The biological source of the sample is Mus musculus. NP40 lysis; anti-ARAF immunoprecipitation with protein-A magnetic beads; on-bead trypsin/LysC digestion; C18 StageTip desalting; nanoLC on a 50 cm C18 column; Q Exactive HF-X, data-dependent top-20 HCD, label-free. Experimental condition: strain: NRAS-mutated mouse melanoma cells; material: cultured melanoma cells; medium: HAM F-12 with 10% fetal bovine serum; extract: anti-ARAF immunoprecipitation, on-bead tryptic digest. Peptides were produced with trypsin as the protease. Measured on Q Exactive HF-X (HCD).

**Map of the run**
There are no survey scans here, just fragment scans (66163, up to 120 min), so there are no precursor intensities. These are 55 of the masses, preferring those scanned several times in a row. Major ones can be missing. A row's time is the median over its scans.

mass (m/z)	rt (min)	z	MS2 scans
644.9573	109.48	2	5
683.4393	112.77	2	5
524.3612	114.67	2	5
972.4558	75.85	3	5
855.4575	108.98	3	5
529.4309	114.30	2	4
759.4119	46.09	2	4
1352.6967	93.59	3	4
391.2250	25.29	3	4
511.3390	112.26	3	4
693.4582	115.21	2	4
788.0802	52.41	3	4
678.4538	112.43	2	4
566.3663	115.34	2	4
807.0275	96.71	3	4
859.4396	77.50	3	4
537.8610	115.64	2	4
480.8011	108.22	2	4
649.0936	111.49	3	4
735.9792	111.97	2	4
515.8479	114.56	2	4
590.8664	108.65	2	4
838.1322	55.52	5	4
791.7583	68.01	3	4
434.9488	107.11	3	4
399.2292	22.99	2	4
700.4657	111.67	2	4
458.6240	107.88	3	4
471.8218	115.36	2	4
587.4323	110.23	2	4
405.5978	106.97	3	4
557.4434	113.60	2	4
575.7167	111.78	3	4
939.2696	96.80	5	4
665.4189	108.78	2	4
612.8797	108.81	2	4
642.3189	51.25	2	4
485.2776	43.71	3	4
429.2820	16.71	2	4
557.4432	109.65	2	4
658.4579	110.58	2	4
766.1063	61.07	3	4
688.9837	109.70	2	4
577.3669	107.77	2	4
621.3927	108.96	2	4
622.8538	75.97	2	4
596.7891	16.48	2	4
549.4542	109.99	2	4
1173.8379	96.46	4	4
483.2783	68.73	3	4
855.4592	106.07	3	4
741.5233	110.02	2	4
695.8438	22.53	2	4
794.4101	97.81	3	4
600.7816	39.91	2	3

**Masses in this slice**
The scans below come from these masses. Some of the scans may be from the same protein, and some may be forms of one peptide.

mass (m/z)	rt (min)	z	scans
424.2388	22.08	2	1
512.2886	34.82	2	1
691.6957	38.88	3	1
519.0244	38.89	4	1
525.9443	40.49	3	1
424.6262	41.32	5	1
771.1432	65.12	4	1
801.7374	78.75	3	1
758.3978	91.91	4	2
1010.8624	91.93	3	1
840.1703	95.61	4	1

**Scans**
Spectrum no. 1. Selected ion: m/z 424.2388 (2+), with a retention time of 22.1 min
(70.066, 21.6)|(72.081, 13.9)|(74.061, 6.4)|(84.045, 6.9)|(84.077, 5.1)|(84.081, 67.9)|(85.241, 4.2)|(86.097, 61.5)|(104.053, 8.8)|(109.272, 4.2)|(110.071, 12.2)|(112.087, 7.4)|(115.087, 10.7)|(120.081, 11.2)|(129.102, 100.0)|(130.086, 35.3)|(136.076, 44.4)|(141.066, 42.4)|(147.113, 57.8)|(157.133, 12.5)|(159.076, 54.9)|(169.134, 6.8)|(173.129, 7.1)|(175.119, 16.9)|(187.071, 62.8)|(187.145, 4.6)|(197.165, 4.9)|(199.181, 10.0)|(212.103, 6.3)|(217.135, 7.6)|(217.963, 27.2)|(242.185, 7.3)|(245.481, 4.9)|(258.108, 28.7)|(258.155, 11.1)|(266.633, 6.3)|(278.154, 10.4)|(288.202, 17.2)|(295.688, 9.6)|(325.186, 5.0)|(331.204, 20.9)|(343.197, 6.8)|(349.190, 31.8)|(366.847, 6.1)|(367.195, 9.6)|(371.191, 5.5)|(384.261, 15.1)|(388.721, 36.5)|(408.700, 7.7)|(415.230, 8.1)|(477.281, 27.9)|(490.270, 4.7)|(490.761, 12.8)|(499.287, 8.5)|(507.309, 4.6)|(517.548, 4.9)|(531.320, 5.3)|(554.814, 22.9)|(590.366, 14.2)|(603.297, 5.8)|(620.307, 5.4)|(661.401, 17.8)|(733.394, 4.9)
Putative peptide: ADALKAMK
Conf.: 99%
Close rivals: none
Annotation:
ion	m/z
immonium K-NH3	84.081
immonium L/I	86.097
immonium M	104.053
y1-H2O+	129.102
y1-NH3+	130.086
y1+	147.113
a2+	159.076
b2+	187.071
LK internal	242.185
b3+	258.108
y2+	278.154
y5++	295.688
y6++	331.204
a4+	343.197
y3+	349.190
b4+	371.191
ALKA internal	384.261
y7++	388.721
p-H2O++	415.230
y4+	477.281
b5+	499.287
y5+	590.366
y6+	661.401

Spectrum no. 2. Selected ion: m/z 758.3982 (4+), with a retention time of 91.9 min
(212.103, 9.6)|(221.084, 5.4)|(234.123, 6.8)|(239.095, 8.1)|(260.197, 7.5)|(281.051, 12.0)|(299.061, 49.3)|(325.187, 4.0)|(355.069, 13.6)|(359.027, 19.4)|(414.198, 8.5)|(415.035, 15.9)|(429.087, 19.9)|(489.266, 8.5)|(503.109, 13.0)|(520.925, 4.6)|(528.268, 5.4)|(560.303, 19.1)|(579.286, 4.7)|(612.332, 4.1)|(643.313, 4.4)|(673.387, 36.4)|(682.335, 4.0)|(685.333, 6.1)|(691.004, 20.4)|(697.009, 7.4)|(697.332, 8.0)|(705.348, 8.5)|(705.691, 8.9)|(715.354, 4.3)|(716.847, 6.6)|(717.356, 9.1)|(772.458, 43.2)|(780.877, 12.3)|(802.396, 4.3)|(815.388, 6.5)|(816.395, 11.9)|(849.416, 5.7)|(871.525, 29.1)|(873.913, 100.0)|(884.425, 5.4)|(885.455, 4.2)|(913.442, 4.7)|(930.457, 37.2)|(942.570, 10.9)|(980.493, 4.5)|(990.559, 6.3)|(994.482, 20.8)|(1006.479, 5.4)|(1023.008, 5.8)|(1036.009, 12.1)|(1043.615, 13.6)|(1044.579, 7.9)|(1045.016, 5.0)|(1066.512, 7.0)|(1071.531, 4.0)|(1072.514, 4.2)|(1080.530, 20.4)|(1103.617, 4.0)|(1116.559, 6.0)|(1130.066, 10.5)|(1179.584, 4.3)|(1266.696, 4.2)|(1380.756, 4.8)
Putative peptide: LREESAEWRQFQADLQTAVVIANDIK
Conf.: 99%
Close rivals: none
Annotation:
ion	m/z
y2+	260.197
IAND internal	414.198
y4+	489.266
b12+++	520.925
b4+	528.268
y5+	560.303
b9++	579.286
b10++	643.313
y6+	673.387
b17+++	697.009
b11++	716.847
b11++ iso1	717.356
y7+	772.458
b12++	780.877
b7+	815.388
b13++	816.395
y8+	871.525
b14++	873.913
b15++	930.457
y9+	942.570
b16++	994.482
b17-H2O++	1036.009
y10+	1043.615
b17++	1045.016
b18-H2O++	1071.531
b18++	1080.530
b19++	1130.066
b20++	1179.584

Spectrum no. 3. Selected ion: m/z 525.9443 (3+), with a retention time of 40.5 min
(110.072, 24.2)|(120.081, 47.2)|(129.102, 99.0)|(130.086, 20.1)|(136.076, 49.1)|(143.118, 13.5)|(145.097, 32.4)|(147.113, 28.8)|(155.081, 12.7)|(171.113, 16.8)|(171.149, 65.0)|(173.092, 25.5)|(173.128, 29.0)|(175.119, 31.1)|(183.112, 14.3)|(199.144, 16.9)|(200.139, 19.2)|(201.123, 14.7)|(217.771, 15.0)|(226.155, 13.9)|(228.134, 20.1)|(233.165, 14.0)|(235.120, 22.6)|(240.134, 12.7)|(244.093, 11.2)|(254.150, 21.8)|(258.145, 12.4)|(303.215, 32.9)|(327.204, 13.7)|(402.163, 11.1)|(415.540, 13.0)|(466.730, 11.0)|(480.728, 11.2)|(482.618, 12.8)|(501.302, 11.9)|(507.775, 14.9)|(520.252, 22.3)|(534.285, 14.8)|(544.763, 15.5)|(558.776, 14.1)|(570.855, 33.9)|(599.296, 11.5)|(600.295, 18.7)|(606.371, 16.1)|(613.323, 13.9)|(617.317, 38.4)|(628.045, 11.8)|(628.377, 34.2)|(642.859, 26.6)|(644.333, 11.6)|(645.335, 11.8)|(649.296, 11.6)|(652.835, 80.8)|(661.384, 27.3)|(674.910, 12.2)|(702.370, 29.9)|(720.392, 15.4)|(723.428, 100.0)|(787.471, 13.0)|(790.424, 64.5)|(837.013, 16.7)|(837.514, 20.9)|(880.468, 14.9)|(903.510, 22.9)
Putative peptide: ATVASDQIEMNRLK
Conf.: 99%
Close rivals: none
Annotation:
ion	m/z
y1-H2O+	129.102
y1-NH3+	130.086
a2+	145.097
y1+	147.113
b2-H2O+	155.081
b2+	173.092
y3-NH3++	200.139
VAS-H2O internal	240.134
b3-H2O+	254.150
VAS internal	258.145
ASDQ internal	402.163
y8-NH3++	507.775
y10++	617.317
y11++	652.835
y5+	661.384
y12++	702.370
y6+	790.424
y7+	903.510

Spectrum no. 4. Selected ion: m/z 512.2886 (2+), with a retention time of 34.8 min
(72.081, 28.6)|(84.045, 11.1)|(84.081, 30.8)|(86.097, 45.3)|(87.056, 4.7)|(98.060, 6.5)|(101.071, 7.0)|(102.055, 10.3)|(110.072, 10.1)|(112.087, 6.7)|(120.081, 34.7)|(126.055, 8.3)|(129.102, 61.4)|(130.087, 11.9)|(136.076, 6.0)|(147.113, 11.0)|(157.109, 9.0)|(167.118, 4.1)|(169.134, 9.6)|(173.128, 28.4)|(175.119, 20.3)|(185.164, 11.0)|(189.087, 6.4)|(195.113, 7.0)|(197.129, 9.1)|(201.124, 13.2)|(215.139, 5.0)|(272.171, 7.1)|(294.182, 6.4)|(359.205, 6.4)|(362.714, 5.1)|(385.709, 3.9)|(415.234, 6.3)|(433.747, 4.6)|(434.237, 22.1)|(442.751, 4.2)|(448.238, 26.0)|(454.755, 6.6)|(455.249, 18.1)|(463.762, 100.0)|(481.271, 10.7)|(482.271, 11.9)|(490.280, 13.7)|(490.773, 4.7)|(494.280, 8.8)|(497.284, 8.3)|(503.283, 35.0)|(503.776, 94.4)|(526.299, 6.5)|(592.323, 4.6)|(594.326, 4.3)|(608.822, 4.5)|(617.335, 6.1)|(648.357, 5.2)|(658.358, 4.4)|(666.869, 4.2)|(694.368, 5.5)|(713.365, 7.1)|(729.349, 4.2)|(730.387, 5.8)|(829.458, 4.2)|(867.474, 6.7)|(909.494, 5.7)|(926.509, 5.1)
Putative peptide: PPVGTGRSPR
Conf.: 99%
Close rivals: none
Annotation:
ion	m/z
immonium V	72.081
immonium R-NH3	112.087
y1-H2O+	157.109
a2+	167.118
PV-CO internal	169.134
y1+	175.119
b2+	195.113
PV internal	197.129
y2+	272.171
b3+	294.182
y3+	359.205
y8++	415.234
b5-H2O+	434.237
y9-H2O++	454.755
y9-NH3++	455.249
y9++	463.762
p-H2O++	503.283
p-NH3++	503.776
b7-NH3+	648.357
y7-NH3+	713.365
y7+	730.387
y8+	829.458
y9-NH3+	909.494
y9+	926.509

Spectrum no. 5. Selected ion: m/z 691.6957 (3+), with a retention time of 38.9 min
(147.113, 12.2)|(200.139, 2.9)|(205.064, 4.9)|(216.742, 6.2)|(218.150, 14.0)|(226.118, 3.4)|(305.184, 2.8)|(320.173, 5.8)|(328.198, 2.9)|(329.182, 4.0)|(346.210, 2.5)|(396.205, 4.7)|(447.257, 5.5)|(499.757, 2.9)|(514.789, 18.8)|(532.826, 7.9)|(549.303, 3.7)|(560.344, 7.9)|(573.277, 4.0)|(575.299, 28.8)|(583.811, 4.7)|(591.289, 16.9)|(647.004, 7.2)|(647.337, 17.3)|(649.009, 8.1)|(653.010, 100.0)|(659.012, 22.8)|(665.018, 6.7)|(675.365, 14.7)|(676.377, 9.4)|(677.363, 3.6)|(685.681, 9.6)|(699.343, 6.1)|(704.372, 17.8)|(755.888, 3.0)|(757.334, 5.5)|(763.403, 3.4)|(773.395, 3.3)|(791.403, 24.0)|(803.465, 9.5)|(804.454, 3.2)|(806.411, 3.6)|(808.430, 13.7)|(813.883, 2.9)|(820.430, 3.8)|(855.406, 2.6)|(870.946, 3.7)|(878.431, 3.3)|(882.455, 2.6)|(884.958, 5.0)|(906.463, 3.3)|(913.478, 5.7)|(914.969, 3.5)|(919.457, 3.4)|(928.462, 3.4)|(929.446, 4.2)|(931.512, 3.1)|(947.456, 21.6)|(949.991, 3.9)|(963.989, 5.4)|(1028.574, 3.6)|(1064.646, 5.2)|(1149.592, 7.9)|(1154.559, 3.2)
Putative peptide: TSSTSRPASLPRVPAMESAK
Conf.: 60%
Close rivals: something unlisted (confidence 40%)
Annotation:
ion	m/z
y1+	147.113
y2-H2O+	200.139
y2+	218.150
y3+	305.184
p-H2O+++	685.681
b7-H2O+	699.343
b16++	820.430
b17++	884.958
b18-H2O++	919.457
b18++	928.462
b19++	963.989

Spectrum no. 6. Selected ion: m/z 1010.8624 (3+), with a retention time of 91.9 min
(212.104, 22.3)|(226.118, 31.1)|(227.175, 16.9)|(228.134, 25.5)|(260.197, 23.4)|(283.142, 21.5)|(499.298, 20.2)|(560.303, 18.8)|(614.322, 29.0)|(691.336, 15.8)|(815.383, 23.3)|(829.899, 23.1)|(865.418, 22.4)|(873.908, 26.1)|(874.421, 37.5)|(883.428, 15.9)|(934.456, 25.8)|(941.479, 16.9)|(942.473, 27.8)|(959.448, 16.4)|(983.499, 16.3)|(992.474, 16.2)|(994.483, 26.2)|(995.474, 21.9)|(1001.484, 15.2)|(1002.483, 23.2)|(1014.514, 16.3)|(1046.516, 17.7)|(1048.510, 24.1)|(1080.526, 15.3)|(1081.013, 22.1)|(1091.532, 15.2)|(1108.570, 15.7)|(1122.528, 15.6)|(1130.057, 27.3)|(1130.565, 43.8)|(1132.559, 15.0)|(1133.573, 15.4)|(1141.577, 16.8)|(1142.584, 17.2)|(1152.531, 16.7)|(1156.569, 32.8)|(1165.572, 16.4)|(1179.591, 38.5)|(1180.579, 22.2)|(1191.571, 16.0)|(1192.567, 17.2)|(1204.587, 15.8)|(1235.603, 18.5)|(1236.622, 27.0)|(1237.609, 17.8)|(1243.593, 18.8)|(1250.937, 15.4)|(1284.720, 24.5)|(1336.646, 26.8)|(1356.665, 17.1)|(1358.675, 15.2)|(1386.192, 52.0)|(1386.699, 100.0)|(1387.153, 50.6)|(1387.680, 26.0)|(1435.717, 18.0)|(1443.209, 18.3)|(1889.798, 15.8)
Same neutral mass as scan 2, at another charge and at about the same time. Recurring here: scan 2's b7+, b14++, b16++, b18++, b19++, b20++, y2+ and y5+.
Putative peptide: LREESAEWRQFQADLQTAVVIANDIK
Conf.: 90%
Close rivals: none
Annotation:
ion	m/z
y2+	260.197
y5+	560.303
b7+	815.383
b14++	873.908
b16++	994.483
b18++	1080.526
b19++	1130.057
b19++ iso1	1130.565
b20++	1179.591
b24++	1386.192
b24++ iso1	1386.699

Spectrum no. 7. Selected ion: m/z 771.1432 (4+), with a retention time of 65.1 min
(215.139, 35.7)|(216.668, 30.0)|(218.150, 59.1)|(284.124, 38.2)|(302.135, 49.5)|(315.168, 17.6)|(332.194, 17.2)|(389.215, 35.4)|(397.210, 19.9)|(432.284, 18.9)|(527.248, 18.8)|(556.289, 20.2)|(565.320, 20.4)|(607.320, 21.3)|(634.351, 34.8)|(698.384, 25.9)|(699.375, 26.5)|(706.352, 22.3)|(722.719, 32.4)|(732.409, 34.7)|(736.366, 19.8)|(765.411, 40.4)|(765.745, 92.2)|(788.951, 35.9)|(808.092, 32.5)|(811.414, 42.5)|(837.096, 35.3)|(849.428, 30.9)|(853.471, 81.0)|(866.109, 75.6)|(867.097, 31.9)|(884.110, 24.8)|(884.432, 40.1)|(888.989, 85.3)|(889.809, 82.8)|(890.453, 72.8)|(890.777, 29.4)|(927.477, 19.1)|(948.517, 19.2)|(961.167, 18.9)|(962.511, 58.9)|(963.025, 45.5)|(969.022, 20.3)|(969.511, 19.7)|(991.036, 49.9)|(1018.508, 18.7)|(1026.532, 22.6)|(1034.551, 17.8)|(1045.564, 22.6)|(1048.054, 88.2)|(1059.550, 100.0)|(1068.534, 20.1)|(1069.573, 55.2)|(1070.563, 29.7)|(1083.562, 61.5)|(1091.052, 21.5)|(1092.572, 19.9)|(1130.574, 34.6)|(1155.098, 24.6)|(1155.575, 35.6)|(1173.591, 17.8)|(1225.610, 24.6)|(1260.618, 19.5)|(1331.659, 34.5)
Putative peptide: AETLASSLQEDLAHTRNDANRLQDTIAK
Conf.: 90%
Close rivals: none
Annotation:
ion	m/z
y2+	218.150
b3-H2O+	284.124
b3+	302.135
b4-H2O+	397.210
y4+	432.284
y10++	565.320
y21+++	808.092
y22+++	837.096
y23+++	866.109
b24+++	884.110
b9-NH3+	884.432
y25+++	927.477
y26+++	961.167
y17++	969.022
y18++	1026.532
y19++	1091.052
y20++	1155.098
Looks chimeric with: GGAVRDRLLQSNPVLEAFGNAK, 3+, precursor 771.42. Ions: y3+ 332.194, y4+ 389.215, b6+ 556.289, y6+ 607.320, y7+ 736.366, y9+ 948.517, y10+ 1045.564

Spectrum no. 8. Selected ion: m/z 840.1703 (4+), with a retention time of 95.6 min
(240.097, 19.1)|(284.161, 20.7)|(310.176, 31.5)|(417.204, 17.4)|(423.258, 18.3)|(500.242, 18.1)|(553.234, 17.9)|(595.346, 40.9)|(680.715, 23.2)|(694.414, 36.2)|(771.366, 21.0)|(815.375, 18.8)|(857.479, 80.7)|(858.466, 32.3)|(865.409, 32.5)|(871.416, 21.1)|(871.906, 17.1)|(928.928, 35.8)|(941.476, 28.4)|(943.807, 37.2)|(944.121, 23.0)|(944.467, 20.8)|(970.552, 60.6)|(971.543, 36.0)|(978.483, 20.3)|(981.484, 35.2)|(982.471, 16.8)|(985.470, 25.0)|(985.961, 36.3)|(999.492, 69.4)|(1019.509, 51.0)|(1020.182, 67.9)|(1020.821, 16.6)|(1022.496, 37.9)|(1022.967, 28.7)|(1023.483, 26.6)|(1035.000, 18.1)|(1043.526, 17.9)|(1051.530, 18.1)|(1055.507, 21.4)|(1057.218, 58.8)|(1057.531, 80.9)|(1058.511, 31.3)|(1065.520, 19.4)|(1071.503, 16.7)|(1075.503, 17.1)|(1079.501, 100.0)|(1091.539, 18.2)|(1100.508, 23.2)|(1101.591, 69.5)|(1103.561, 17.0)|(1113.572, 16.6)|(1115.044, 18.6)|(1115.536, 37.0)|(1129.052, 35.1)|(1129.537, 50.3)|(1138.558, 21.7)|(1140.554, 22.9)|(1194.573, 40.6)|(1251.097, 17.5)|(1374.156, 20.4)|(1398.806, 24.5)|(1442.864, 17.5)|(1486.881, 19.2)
Putative peptide: STLDINEMARTERPDWQNVMLYVTAIYK
Conf.: 90%
Close rivals: none
Annotation:
ion	m/z
b3-H2O+	284.161
y2+	310.176
b4+	417.204
y3+	423.258
y5+	595.346
y6+	694.414
y7+	857.479
b15++	865.409
y8+	970.552
y25+++	1019.509
b17++	1022.496
y26+++	1057.218
b18++	1079.501
y9+	1101.591
b19++	1129.052
b20++	1194.573
b21++	1251.097

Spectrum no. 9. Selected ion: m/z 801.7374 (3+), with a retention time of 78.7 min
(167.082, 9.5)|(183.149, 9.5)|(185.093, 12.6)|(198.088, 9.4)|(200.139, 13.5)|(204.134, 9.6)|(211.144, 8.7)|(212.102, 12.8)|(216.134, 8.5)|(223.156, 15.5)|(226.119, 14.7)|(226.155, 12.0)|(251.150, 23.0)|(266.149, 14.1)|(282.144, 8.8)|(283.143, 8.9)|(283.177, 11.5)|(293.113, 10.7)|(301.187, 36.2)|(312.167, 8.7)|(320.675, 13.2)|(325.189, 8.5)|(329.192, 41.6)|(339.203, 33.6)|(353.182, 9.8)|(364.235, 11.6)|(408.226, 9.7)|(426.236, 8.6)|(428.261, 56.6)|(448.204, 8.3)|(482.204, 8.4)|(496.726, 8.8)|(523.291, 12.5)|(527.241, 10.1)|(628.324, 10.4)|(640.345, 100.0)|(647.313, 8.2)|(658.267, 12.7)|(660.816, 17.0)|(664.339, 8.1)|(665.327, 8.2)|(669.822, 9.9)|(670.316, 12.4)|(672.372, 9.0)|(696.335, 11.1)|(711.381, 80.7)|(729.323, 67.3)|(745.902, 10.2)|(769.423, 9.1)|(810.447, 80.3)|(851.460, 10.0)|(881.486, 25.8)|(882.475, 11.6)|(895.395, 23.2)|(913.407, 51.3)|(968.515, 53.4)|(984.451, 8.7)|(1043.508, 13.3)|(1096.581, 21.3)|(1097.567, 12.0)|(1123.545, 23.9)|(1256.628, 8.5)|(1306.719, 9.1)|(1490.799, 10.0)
Putative peptide: [+42.0106]-AAPPASM[+15.9949]SAAPSPLQSAVAPDVPGR
Conf.: 99%
Close rivals: none
Annotation:
ion	m/z
b2-H2O+	167.082
PL-CO internal	183.149
b2+	185.093
PL internal	211.144
APP internal	266.149
b3+	282.144
y3-NH3+	312.167
y6++	320.675
y3+	329.192
PLQ internal	339.203
PPAS internal	353.182
SPLQ internal	426.236
y4+	428.261
PSPLQ internal	523.291
y6+	640.345
y7+	711.381
y15++	745.902
y8+	810.447
y18-H2O++	851.460
y9+	881.486
b10-H2O+	895.395
b10+	913.407
y10+	968.515
y11+	1096.581
y13+	1306.719
y15+	1490.799

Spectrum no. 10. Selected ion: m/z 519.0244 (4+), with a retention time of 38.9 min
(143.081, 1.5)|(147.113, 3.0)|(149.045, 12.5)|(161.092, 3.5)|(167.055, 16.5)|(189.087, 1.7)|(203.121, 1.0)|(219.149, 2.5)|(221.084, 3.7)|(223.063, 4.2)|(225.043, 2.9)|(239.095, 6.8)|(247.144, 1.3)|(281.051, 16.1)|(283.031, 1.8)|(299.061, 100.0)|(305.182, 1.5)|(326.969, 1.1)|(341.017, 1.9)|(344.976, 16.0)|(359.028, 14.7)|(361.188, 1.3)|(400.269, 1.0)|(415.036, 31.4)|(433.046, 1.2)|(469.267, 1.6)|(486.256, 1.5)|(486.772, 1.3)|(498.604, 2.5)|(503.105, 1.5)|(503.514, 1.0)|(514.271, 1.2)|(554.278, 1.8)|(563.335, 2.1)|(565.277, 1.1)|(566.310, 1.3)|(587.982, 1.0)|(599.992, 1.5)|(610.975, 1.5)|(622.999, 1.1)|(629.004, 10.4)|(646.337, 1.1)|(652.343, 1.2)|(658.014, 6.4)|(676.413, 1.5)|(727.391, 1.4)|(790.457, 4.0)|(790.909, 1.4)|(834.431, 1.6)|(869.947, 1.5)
Putative peptide: TSSTSRPASLPRVPAMESAK
Conf.: 90%
Close rivals: none
Annotation:
ion	m/z
y1+	147.113
a2+	161.092
b2+	189.087
y3+	305.182
y9-NH3++	486.256
y16+++	566.310
y17+++	599.992
y18+++	629.004
y19+++	658.014
y14++	727.391

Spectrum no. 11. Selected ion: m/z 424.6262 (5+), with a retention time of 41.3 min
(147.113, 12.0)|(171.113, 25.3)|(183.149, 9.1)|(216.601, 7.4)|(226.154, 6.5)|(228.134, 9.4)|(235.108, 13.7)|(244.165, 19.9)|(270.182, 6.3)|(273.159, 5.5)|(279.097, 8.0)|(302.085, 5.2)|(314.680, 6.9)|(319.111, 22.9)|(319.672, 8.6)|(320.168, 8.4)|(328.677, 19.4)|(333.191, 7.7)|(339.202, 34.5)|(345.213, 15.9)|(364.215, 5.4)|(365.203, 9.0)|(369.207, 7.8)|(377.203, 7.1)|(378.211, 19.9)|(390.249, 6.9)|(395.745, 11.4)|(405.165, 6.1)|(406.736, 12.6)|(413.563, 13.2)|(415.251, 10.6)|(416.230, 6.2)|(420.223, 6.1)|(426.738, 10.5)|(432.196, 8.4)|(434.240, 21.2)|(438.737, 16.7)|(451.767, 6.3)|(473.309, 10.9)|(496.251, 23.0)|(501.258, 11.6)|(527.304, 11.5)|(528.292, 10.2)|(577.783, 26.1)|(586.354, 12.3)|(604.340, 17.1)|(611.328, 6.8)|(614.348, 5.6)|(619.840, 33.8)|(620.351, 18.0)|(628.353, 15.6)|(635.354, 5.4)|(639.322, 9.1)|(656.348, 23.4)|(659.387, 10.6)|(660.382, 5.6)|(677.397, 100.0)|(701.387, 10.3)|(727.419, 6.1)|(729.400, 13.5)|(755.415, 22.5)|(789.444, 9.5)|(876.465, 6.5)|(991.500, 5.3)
Putative peptide: QGRSVQVPIYDFTTHSRK
Conf.: 99%
Close rivals: none
Annotation:
ion	m/z
y1+	147.113
y5++	314.680
b6-H2O++	319.672
b6-NH3++	320.168
b6++	328.677
y6++	365.203
b7-H2O++	369.207
b7++	378.211
y3+	390.249
b8++	426.738
y7++	438.737
y8++	496.251
y4+	527.304
b5+	528.292
y9++	577.783
y5-NH3+	611.328
y5+	628.353
b6-NH3+	639.322
b6+	656.348
a7+	727.419
y6+	729.400
b7+	755.415
y7+	876.465
y8+	991.500

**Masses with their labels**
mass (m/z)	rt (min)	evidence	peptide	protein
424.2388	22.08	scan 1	ADALKAMK	Alyref (or a close relative)
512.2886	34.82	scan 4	PPVGTGRSPR	Uckl1
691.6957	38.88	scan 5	TSSTSRPASLPRVPAMESAK (uncertain)	Specc1l, if the peptide is right
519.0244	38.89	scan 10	TSSTSRPASLPRVPAMESAK	Specc1l
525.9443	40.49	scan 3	ATVASDQIEMNRLK	Specc1l
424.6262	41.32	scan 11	QGRSVQVPIYDFTTHSRK	Uckl1
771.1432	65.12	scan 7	AETLASSLQEDLAHTRNDANRLQDTIAK	Specc1l
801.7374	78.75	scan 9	[+42.0106]-AAPPASM[+15.9949]SAAPSPLQSAVAPDVPGR	Uckl1
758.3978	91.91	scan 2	LREESAEWRQFQADLQTAVVIANDIK	Specc1l
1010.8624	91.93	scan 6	LREESAEWRQFQADLQTAVVIANDIK	Specc1l
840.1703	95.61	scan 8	STLDINEMARTERPDWQNVMLYVTAIYK	Specc1l

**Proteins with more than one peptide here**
- Scans 2, 3, 6, 7, 8 and 10: 5 peptides of Cytospin-A (Specc1l, Q2KN98). These scans cover residues 568-581, 620-647, 740-765, 921-940 and 1087-1114 of its 1118 residues. Scan 5 may belong here too.
- Scans 4, 9 and 11: 3 peptides of Uridine-cytidine kinase-like 1 (Uckl1, Q91YL3). These scans cover residues 2-26, 49-58 and 174-191 of its 548 residues.